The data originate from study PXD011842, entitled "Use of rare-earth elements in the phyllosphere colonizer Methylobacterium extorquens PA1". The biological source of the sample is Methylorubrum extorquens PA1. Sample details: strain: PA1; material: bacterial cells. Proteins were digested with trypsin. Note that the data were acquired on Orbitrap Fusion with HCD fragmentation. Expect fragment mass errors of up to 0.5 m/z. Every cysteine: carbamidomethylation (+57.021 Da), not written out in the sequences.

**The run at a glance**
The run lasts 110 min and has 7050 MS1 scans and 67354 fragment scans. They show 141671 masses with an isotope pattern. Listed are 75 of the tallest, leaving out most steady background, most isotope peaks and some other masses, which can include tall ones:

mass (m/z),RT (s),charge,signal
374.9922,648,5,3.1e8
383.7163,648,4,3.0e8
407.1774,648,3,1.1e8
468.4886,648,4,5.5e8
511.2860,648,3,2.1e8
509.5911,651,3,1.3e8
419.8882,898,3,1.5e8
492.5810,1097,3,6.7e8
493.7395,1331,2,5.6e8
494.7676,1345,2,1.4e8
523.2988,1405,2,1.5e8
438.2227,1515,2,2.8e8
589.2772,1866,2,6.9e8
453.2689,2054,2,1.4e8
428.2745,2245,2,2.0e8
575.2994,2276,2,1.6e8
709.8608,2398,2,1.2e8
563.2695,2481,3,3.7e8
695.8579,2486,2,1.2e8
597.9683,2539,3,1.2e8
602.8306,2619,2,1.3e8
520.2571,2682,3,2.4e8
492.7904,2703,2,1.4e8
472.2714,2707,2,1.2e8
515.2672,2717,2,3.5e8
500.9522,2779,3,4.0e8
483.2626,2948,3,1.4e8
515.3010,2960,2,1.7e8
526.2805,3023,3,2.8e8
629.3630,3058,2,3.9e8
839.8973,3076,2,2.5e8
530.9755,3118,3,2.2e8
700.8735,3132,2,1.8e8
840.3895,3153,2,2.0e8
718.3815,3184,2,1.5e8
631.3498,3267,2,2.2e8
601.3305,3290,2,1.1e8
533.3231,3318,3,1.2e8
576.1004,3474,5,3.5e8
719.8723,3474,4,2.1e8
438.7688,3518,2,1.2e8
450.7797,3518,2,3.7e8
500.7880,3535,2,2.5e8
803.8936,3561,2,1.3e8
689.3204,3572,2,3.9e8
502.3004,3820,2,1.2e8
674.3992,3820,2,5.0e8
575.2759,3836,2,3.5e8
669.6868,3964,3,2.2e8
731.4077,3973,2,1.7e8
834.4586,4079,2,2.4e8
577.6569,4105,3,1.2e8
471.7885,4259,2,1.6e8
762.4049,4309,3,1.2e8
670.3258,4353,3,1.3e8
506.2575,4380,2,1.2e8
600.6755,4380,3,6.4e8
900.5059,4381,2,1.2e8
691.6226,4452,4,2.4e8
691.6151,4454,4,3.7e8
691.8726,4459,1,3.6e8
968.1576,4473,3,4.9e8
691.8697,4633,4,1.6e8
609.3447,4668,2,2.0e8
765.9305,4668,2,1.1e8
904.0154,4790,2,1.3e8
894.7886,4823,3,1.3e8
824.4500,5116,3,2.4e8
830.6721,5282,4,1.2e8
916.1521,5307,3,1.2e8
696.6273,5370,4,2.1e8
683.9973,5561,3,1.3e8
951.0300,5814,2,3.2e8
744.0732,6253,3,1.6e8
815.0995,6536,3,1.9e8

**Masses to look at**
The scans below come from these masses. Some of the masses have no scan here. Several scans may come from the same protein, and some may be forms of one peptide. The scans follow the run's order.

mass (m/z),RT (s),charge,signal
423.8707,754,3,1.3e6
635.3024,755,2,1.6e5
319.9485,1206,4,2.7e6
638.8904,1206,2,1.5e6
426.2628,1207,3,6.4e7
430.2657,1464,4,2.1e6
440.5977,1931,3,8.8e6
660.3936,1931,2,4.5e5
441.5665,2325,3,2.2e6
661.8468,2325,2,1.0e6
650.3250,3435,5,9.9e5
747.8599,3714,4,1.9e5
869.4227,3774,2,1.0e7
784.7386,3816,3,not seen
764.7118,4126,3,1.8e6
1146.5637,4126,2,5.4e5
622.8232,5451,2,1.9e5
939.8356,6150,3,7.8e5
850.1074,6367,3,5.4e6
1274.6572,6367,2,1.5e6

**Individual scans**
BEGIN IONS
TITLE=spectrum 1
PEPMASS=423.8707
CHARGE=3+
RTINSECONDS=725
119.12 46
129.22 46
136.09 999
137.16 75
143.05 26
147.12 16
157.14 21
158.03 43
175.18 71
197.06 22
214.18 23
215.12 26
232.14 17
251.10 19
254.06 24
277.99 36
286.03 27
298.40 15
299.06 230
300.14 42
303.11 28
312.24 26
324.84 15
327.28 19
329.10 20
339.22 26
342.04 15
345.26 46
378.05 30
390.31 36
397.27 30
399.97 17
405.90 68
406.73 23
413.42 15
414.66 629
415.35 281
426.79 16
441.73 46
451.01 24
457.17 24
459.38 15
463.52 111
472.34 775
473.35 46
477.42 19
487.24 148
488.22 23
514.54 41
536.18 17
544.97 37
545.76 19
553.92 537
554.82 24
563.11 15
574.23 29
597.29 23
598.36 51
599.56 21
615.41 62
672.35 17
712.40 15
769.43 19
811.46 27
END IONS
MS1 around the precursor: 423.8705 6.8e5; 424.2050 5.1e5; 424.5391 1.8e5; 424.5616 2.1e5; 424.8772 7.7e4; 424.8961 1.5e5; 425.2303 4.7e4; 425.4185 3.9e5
Proposed sequence: YYDGRQPSAGR
Posterior probability: 0.99
Source protein: Fructose-1,6-bisphosphatase class 1 (fbp, A9W1C8, Methylorubrum extorquens)
Fragment ions: 136.09 immonium Y | 157.14 y1-H2O | 175.18 y1 | 214.18 y2-H2O | 215.12 y2-NH3 | 299.06 a2 or y6-H2O^2 | 390.31 y4 | 414.66 y8^2 | 463.52 y9-H2O^2 | 472.34 y9^2 | 487.24 y5 | 488.22 y5+i | 553.92 y10^2 | 598.36 y6-NH3 | 615.41 y6

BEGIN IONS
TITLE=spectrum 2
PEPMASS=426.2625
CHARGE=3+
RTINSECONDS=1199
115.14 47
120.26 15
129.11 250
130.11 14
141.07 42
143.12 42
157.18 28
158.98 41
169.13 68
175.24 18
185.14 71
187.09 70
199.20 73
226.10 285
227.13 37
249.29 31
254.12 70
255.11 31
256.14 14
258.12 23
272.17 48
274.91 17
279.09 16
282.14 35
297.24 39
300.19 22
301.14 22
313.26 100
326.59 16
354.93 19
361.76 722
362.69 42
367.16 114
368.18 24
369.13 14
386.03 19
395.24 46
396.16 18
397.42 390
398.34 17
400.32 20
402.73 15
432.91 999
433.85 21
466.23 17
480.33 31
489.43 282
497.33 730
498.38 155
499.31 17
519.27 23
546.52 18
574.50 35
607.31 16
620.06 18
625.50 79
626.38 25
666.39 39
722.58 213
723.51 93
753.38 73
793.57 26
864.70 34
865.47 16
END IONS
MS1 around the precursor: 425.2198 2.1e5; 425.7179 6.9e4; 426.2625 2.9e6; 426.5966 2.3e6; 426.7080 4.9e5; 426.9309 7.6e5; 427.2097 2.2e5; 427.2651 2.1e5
Proposed sequence: EGLIAAPKPKPR
Posterior probability: 0.99
Source protein: Small ribosomal subunit protein bS21 (rpsU, B7KZU0, Methylorubrum extorquens)
Fragment ions: 157.18 y1-H2O | 169.13 b2-H2O | 187.09 b2 | 249.29 y4^2 | 282.14 b3-H2O | 300.19 b3 | 313.26 y5^2 | 361.76 y6^2 | 395.24 b4-H2O | 397.42 y7^2 | 400.32 y3 | 432.91 y8^2 | 489.43 y9^2 | 497.33 y4 | 498.38 y4+i | 574.50 y11^2 | 625.50 y5 | 626.38 y5+i | 722.58 y6 | 723.51 y6+i | 793.57 y7 | 864.70 y8

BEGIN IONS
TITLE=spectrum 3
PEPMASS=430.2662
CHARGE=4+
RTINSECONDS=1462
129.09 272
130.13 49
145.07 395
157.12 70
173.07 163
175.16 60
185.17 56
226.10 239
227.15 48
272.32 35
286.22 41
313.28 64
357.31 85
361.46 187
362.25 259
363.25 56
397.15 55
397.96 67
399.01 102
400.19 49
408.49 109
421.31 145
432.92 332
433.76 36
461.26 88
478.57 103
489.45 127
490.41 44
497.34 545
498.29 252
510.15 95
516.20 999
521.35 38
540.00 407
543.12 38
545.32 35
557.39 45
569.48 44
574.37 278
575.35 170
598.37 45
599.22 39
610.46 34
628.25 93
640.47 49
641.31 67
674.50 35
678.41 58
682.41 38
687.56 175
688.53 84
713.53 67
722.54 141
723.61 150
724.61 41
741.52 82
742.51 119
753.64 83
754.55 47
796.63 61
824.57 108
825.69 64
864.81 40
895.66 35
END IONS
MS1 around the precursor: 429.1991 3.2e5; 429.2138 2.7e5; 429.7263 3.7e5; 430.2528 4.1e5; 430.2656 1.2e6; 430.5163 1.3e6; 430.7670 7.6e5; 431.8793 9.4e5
Compared with scan 2, the neutral mass is about 441.27 Da heavier. The peaks in common include that scan's y4, y6, y8^2, y9^2 and y11^2. Moved by the same mass: that scan's b2 to 628.25 (b6 here), b3 to 741.52 (b7 here).
Proposed sequence: TAIREGLIAAPKPKPR
Posterior probability: 0.99
Source protein: Small ribosomal subunit protein bS21 (rpsU, B7KZU0, Methylorubrum extorquens)
Fragment ions: 145.07 a2 | 157.12 y1-H2O | 173.07 b2 | 175.16 y1 | 272.32 y2 | 286.22 b3 | 432.92 y8^2 | 478.57 y13^3 | 489.45 y9^2 | 497.34 y4 | 516.20 y14^3 | 540.00 y15^3 | 574.37 y11^2 | 628.25 b6 | 722.54 y6 | 741.52 b7

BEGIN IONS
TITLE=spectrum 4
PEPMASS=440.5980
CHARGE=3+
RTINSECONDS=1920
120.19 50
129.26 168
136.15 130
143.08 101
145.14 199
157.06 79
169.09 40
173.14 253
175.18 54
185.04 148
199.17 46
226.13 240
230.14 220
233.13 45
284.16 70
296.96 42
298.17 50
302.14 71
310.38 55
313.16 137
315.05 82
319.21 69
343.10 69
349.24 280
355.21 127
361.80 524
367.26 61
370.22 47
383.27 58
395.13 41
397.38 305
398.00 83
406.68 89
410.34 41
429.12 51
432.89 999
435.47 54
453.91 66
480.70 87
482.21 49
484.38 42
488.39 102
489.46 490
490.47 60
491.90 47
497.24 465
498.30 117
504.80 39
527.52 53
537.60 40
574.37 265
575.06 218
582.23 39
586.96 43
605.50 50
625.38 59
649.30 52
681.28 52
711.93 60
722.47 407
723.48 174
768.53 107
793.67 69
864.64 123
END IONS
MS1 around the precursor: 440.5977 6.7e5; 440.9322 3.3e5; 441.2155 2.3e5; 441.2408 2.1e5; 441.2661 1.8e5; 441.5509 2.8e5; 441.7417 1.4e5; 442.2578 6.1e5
Relative to scan 2, the neutral mass is about 43.01 Da heavier. Recurring here: scan 2's y6, y6^2, y7, y7^2, y8, y8^2, y9^2 and y11^2. Shifted by that mass: that scan's b2 to 230.14.
Proposed sequence: [+43.0058]-EGLIAAPKPKPR
Posterior probability: 0.90
Source protein: Small ribosomal subunit protein bS21 (rpsU, B7KZU0, Methylorubrum extorquens)
Fragment ions: 145.14 a1 | 173.14 b1 | 175.18 y1 | 230.14 b2 | 361.80 y6^2 | 397.38 y7^2 | 432.89 y8^2 | 489.46 y9^2 | 497.24 y4 | 498.30 y4+i | 574.37 y11^2 | 625.38 y5 | 722.47 y6 | 723.48 y6+i | 793.67 y7 | 864.64 y8

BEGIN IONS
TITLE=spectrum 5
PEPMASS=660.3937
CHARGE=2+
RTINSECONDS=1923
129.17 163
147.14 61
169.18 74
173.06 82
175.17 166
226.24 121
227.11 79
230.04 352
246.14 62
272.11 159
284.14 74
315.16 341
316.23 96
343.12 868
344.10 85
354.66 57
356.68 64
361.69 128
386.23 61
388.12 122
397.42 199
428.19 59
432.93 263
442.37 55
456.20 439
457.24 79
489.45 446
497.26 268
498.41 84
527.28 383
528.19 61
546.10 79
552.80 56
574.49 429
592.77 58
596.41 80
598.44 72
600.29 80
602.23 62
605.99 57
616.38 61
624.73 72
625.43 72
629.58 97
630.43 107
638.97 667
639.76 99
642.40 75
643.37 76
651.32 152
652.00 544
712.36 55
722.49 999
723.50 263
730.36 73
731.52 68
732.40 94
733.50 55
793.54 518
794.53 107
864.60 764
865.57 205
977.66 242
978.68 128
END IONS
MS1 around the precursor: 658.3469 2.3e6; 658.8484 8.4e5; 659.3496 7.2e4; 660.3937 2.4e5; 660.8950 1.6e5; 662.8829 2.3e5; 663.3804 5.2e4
The same neutral mass as scan 4, in a different charge state and at about the same time. Recurring here: scan 4's y6, y6^2, y7, y7^2, y8, y8^2, y9^2 and y11^2.
Proposed sequence: [+43.0058]-EGLIAAPKPKPR
Posterior probability: 0.90
Source protein: Small ribosomal subunit protein bS21 (rpsU, B7KZU0, Methylorubrum extorquens)
Fragment ions: 173.06 b1 | 175.17 y1 | 230.04 b2 | 272.11 y2 | 315.16 a3 | 343.12 b3 | 361.69 y6^2 | 397.42 y7^2 | 428.19 a4 | 432.93 y8^2 | 456.20 b4 | 457.24 b4+i | 489.45 y9^2 | 497.26 y4 | 498.41 y4+i | 527.28 b5 | 528.19 b5+i | 574.49 y11^2 | 598.44 b6 | 625.43 y5 | 651.32 p-H2O^2 | 722.49 y6 | 723.50 y6+i | 793.54 y7 | 794.53 y7+i | 864.60 y8 | 865.57 y8+i | 977.66 y9 | 978.68 y9+i

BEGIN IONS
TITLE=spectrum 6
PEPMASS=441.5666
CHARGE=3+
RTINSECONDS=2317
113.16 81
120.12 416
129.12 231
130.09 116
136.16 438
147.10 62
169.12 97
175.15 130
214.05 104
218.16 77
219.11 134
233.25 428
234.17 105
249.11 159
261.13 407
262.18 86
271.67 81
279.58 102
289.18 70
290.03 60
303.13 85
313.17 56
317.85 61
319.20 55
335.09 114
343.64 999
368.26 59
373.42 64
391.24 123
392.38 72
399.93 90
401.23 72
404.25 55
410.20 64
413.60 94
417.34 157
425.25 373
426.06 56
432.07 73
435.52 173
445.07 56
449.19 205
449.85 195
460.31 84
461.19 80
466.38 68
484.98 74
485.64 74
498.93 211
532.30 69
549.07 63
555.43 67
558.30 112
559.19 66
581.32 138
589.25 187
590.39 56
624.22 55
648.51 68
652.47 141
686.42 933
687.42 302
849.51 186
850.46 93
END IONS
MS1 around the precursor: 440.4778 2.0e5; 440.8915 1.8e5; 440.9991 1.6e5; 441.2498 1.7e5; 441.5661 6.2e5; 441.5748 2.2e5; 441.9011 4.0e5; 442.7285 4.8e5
Proposed sequence: GGVFLYPGDNRK
Posterior probability: 0.99
Source protein: Fructose-1,6-bisphosphatase class 1 (fbp, A9W1C8, Methylorubrum extorquens)
Fragment ions: 120.12 immonium F | 129.12 y1-H2O | 136.16 immonium Y | 147.10 y1 | 214.05 b3 | 303.13 y2 | 319.20 b6^2 | 343.64 y6^2 | 417.34 y3 | 425.25 y7^2 | 532.30 y4 | 555.43 y9^2 | 589.25 y5 or b11^2 | 686.42 y6 | 687.42 y6+i | 849.51 y7 | 850.46 y7+i

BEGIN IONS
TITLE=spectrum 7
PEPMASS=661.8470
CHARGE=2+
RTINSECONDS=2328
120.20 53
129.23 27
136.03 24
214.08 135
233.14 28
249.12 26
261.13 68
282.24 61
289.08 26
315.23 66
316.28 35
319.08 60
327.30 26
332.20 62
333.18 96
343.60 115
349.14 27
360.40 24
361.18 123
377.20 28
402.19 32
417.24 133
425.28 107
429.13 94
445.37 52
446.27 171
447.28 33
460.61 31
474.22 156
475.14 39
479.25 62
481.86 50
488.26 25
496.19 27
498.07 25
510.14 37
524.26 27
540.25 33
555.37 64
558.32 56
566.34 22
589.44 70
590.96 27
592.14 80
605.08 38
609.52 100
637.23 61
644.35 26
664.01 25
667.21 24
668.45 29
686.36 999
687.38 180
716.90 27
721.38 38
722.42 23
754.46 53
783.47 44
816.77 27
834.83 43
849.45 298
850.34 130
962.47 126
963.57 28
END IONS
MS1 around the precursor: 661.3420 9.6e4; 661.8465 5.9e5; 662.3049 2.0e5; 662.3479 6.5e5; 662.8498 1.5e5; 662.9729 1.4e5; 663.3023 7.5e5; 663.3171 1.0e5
The same neutral mass as scan 6, at another charge and at about the same time. Recurring here: that scan's b3, y3, y6, y6^2, y7 and y7^2.
Proposed sequence: GGVFLYPGDNRK
Posterior probability: 0.99
Source protein: Fructose-1,6-bisphosphatase class 1 (fbp, A9W1C8, Methylorubrum extorquens)
Fragment ions: 120.20 immonium F | 136.03 immonium Y | 214.08 b3 | 333.18 a4 | 343.60 y6^2 | 361.18 b4 | 417.24 y3 | 425.28 y7^2 | 446.27 a5 | 474.22 b5 | 475.14 b5+i | 637.23 b6 | 686.36 y6 | 687.38 y6+i | 849.45 y7 | 850.34 y7+i | 962.47 y8 | 963.57 y8+i

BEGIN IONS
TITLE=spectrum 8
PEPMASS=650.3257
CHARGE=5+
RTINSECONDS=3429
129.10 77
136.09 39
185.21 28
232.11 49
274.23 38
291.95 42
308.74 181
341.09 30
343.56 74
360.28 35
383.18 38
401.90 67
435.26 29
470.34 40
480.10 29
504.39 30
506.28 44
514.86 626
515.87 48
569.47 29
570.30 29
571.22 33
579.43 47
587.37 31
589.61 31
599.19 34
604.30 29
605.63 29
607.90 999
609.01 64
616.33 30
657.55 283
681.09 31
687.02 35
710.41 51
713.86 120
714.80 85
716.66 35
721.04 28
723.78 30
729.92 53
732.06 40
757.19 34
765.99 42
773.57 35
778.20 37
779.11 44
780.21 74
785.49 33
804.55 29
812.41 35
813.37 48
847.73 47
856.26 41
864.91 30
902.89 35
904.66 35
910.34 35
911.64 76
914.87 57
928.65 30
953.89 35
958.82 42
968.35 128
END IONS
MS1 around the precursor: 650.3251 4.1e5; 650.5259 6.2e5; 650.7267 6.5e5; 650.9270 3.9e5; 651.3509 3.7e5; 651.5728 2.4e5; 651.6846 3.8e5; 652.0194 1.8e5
Proposed sequence: none found

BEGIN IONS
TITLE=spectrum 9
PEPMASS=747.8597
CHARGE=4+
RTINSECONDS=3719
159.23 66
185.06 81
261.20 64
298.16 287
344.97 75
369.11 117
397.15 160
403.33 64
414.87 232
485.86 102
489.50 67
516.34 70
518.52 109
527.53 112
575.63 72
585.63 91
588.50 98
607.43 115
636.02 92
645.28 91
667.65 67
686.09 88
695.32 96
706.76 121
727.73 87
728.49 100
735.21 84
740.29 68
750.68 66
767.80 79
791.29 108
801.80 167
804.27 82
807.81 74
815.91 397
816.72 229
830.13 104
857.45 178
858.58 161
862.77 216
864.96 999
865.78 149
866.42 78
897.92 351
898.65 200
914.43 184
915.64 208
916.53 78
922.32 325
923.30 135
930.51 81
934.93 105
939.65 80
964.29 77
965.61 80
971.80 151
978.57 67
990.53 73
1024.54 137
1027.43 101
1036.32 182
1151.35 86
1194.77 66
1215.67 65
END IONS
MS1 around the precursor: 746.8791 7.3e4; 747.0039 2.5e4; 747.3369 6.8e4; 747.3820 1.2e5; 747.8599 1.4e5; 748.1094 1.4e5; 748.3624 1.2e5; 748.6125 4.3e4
Proposed sequence: SPLVFGSTEEVECVGKYYDGRQPSAGR
Posterior probability: 0.99
Source protein: Fructose-1,6-bisphosphatase class 1 (fbp, A9W1C8, Methylorubrum extorquens)
Fragment ions: 185.06 b2 | 298.16 b3 | 397.15 b4 | 414.87 y8^2 | 485.86 y13^3 | 516.34 a5 | 727.73 y13^2 | 815.91 y22^3 | 857.45 y15^2 | 864.96 y23^3 | 897.92 y24^3 | 922.32 y16^2 | 971.80 y17^2 | 1036.32 y18^2 | 1151.35 y20^2 | 1194.77 y21^2

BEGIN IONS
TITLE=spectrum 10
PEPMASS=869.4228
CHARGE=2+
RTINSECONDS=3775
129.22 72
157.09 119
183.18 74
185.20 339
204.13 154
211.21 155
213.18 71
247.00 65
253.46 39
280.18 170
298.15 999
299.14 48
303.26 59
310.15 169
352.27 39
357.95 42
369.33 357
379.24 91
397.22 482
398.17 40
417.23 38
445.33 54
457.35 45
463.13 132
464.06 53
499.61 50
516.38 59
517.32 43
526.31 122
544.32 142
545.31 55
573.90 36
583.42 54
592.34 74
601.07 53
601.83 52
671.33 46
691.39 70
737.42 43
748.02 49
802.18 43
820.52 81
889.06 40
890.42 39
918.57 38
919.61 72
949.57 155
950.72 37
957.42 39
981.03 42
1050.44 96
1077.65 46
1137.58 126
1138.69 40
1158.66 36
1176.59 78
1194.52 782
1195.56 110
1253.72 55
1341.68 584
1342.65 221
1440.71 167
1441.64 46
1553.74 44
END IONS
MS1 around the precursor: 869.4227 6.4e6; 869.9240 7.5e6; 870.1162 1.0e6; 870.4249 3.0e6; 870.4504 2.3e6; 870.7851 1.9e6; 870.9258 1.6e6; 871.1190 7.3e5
Against scan 9, this peptide measures about 1250.58 Da lighter. The peaks in common include that scan's b2, b3 and b4.
Proposed sequence: SPLVFGSTEEVECVGK
Posterior probability: 0.99
Source protein: Fructose-1,6-bisphosphatase class 1 (fbp, A9W1C8, Methylorubrum extorquens)
Fragment ions: 129.22 y1-H2O | 157.09 a2 | 185.20 b2 | 204.13 y2 | 280.18 b3-H2O | 298.15 b3 | 303.26 y3 | 369.33 a4 | 379.24 b4-H2O | 397.22 b4 | 398.17 b4+i | 445.33 y4-H2O | 463.13 y4 | 464.06 y4+i | 516.38 a5 | 526.31 b5-H2O | 544.32 b5 | 545.31 b5+i | 583.42 b6-H2O | 592.34 y5 | 691.39 y6 | 820.52 y7 | 890.42 a9 | 918.57 b9 | 949.57 y8 | 950.72 y8+i | 1050.44 y9 | 1137.58 y10 | 1138.69 y10+i | 1176.59 y11-H2O | 1194.52 y11 | 1195.56 y11+i | 1341.68 y12 | 1342.65 y12+i | 1440.71 y13 | 1441.64 y13+i | 1553.74 y14

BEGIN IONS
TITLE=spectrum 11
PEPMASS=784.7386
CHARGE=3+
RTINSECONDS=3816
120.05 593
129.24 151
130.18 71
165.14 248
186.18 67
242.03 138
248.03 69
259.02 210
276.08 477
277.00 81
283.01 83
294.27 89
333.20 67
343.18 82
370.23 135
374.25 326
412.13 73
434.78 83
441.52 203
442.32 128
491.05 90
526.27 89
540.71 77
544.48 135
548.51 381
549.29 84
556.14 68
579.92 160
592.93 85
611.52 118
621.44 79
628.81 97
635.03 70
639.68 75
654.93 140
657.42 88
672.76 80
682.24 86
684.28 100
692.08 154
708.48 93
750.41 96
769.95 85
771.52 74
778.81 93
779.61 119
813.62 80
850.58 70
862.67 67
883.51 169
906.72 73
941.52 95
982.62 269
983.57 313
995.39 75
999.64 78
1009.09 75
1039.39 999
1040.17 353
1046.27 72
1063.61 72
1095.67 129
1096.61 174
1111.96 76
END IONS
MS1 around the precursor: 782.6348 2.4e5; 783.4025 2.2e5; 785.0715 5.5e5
Proposed sequence: FQPEQSRVDAVPGQTATVFFK
Posterior probability: 0.90
Source protein: Cytochrome c oxidase assembly protein CtaG (ctaG, A0AAX3WCN7, Methylorubrum extorquens)
Fragment ions: 120.05 immonium F | 129.24 y1-H2O | 276.08 b2 | 294.27 y2 | 441.52 y3 | 544.48 b9^2 | 548.51 y10^2 | 579.92 b10^2 | 778.81 p-H2O^3 | 813.62 y7 | 941.52 y8 | 1039.39 y19^2 | 1095.67 y10

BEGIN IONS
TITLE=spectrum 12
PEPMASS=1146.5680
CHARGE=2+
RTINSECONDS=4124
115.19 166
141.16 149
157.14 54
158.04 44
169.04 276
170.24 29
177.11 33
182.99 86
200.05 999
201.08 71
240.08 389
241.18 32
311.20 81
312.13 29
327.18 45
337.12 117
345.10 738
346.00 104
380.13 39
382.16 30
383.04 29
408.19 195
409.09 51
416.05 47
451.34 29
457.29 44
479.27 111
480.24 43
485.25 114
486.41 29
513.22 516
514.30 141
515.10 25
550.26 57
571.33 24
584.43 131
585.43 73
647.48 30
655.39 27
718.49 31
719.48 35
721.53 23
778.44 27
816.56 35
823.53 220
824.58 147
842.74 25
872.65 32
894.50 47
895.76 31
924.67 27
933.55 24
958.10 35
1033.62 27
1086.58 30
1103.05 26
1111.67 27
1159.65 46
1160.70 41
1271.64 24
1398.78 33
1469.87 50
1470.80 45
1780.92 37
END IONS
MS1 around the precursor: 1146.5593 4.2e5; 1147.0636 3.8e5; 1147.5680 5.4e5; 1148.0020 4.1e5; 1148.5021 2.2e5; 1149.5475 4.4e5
Proposed sequence: [+43.0058]-RPGMPSFSQQPAAAPAAAPAPAAS
Posterior probability: 0.85
Source protein: Small ribosomal subunit protein bS21 (rpsU, B7KZU0, Methylorubrum extorquens)
Fragment ions: 177.11 y2 | 200.05 b1 | 327.18 y4-H2O | 337.12 b3-NH3 | 345.10 y4 | 416.05 y5 | 457.29 a4 | 485.25 b4 | 486.41 b4+i | 513.22 y6 | 514.30 y6+i | 584.43 y7 | 655.39 y8 | 816.56 b7 | 823.53 y10 | 824.58 y10+i | 894.50 y11 | 1159.65 b10 | 1160.70 b10+i | 1398.78 b13 | 1469.87 b14 | 1470.80 b14+i

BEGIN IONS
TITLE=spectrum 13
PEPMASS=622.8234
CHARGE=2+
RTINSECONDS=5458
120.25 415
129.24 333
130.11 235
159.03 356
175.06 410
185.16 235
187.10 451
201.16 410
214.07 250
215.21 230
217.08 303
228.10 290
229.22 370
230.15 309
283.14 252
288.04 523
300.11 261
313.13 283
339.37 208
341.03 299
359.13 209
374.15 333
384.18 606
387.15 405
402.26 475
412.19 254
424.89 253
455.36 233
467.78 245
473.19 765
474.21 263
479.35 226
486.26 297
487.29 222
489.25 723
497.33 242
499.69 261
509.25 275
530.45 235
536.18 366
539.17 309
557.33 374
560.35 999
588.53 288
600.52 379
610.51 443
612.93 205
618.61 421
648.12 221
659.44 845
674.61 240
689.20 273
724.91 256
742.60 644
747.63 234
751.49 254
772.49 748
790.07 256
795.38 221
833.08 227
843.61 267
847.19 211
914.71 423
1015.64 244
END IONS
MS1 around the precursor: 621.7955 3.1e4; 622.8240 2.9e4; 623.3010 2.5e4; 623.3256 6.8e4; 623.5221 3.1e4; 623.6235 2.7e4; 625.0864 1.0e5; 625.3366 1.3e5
Proposed sequence: [+43.0058]-WTAALVADAQR
Posterior probability: 0.90
Source protein: Fructose-1,6-bisphosphatase class 1 (fbp, A9W1C8, Methylorubrum extorquens)
Fragment ions: 159.03 immonium W | 175.06 y1 | 313.13 b2-H2O | 374.15 a3 or y3 | 384.18 b3-H2O | 402.26 b3 | 473.19 b4 | 474.21 b4+i | 489.25 y4 | 560.35 y5 | 659.44 y6 | 772.49 y7 | 843.61 y8 | 914.71 y9 | 1015.64 y10

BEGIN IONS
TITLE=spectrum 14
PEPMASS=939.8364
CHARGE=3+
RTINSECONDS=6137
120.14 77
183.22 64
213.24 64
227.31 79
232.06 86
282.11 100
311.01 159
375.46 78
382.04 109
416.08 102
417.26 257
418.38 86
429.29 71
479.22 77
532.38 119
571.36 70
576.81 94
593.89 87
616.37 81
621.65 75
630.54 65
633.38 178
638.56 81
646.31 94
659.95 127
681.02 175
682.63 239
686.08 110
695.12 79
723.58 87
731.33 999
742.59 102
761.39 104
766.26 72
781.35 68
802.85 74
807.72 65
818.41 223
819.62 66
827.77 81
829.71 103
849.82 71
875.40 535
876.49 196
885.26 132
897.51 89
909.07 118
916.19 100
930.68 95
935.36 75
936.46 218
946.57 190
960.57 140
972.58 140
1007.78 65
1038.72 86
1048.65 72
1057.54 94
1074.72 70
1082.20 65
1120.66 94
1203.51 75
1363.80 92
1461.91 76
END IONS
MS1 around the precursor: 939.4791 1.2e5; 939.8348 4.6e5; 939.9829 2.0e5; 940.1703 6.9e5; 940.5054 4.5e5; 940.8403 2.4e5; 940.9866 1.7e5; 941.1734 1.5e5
Proposed sequence: LRLLYETAPIAFLIEQAGGGATDGQGR
Posterior probability: 0.99
Source protein: Fructose-1,6-bisphosphatase class 1 (fbp, A9W1C8, Methylorubrum extorquens)
Fragment ions: 120.14 immonium F | 232.06 y2 | 417.26 y4 | 418.38 y4+i | 532.38 y5 | 616.37 y6-NH3 | 621.65 b11^2 | 633.38 y6 | 695.12 b12^2 | 742.59 b13-H2O^2 | 761.39 y8 | 818.41 y9 | 875.40 y10 | 876.49 y10+i | 936.46 b16^2 | 946.57 y11 | 960.57 b8 | 1048.65 b20-H2O^2 | 1074.72 y12 | 1203.51 y13

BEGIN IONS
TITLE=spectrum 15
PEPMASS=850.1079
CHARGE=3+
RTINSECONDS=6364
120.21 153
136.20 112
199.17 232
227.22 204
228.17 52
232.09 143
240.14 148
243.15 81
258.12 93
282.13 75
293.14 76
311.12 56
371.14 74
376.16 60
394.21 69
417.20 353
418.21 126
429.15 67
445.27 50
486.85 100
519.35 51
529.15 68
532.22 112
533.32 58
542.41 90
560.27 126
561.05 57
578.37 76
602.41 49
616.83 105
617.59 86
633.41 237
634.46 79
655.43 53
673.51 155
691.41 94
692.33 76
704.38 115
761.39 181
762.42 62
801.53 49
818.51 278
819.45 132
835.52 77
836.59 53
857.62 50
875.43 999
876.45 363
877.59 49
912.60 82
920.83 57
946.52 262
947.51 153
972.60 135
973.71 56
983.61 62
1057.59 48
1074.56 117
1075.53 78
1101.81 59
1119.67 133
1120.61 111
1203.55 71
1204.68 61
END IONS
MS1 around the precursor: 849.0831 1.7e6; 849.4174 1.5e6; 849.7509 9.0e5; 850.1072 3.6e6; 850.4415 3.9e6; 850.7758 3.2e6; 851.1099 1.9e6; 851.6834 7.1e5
Against scan 14, this peptide measures about 269.19 Da lighter. The peaks in common include scan 14's y5, y6, y8, y9, y10, y11, y12 and y13. Shifted by that mass, divided by the ion's charge: scan 14's b8 to 691.41 (b6 here), b11^2 to 486.85 (b9^2 here).
Proposed sequence: LLYETAPIAFLIEQAGGGATDGQGR
Posterior probability: 0.99
Source protein: Fructose-1,6-bisphosphatase class 1 (fbp, A9W1C8, Methylorubrum extorquens)
Fragment ions: 120.21 immonium F | 136.20 immonium Y | 199.17 a2 | 227.22 b2 | 232.09 y2 | 417.20 y4 | 418.21 y4+i | 486.85 b9^2 | 519.35 b4 | 532.22 y5 | 633.41 y6 | 634.46 y6+i | 673.51 b12^2 | 691.41 b6 | 704.38 y7 | 761.39 y8 | 762.42 y8+i | 818.51 y9 | 819.45 y9+i | 875.43 y10 | 876.45 y10+i | 946.52 y11 | 947.51 y11+i | 972.60 b9 | 973.71 b9+i | 1074.56 y12 | 1075.53 y12+i | 1119.67 b10 | 1120.61 b10+i | 1203.55 y13 | 1204.68 y13+i

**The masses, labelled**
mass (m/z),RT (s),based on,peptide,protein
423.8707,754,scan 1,YYDGRQPSAGR,fbp
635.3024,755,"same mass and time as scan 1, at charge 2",YYDGRQPSAGR,fbp
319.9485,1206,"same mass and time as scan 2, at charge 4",EGLIAAPKPKPR,rpsU
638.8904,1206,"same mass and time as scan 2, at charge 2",EGLIAAPKPKPR,rpsU
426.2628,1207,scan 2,EGLIAAPKPKPR,rpsU
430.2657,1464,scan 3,TAIREGLIAAPKPKPR,rpsU
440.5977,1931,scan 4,[+43.0058]-EGLIAAPKPKPR,rpsU
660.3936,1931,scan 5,[+43.0058]-EGLIAAPKPKPR,rpsU
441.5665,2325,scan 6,GGVFLYPGDNRK,fbp
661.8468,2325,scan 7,GGVFLYPGDNRK,fbp
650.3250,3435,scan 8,unknown,-
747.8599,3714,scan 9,SPLVFGSTEEVECVGKYYDGRQPSAGR,fbp
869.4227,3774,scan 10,SPLVFGSTEEVECVGK,fbp
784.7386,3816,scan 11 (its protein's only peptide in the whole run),FQPEQSRVDAVPGQTATVFFK,ctaG (rests on one peptide)
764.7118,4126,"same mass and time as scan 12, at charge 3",[+43.0058]-RPGMPSFSQQPAAAPAAAPAPAAS,rpsU
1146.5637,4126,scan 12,[+43.0058]-RPGMPSFSQQPAAAPAAAPAPAAS,rpsU
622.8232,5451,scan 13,[+43.0058]-WTAALVADAQR,fbp
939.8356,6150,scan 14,LRLLYETAPIAFLIEQAGGGATDGQGR,fbp
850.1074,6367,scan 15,LLYETAPIAFLIEQAGGGATDGQGR,fbp
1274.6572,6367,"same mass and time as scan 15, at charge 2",LLYETAPIAFLIEQAGGGATDGQGR,fbp

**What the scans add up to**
- Scans 1, 6, 7, 9, 10, 13, 14 and 15: 7 peptides of Fructose-1,6-bisphosphatase class 1 (fbp, A9W1C8, Methylorubrum extorquens). These scans cover residues 238-248, 253-264, 271-297 and 310-336 of its 348 residues.
- Scans 2, 3, 4, 5 and 12: 3 peptides of Small ribosomal subunit protein bS21 (rpsU, B7KZU0, Methylorubrum extorquens). These scans cover residues 61-76 and 82-105 of its 105 residues.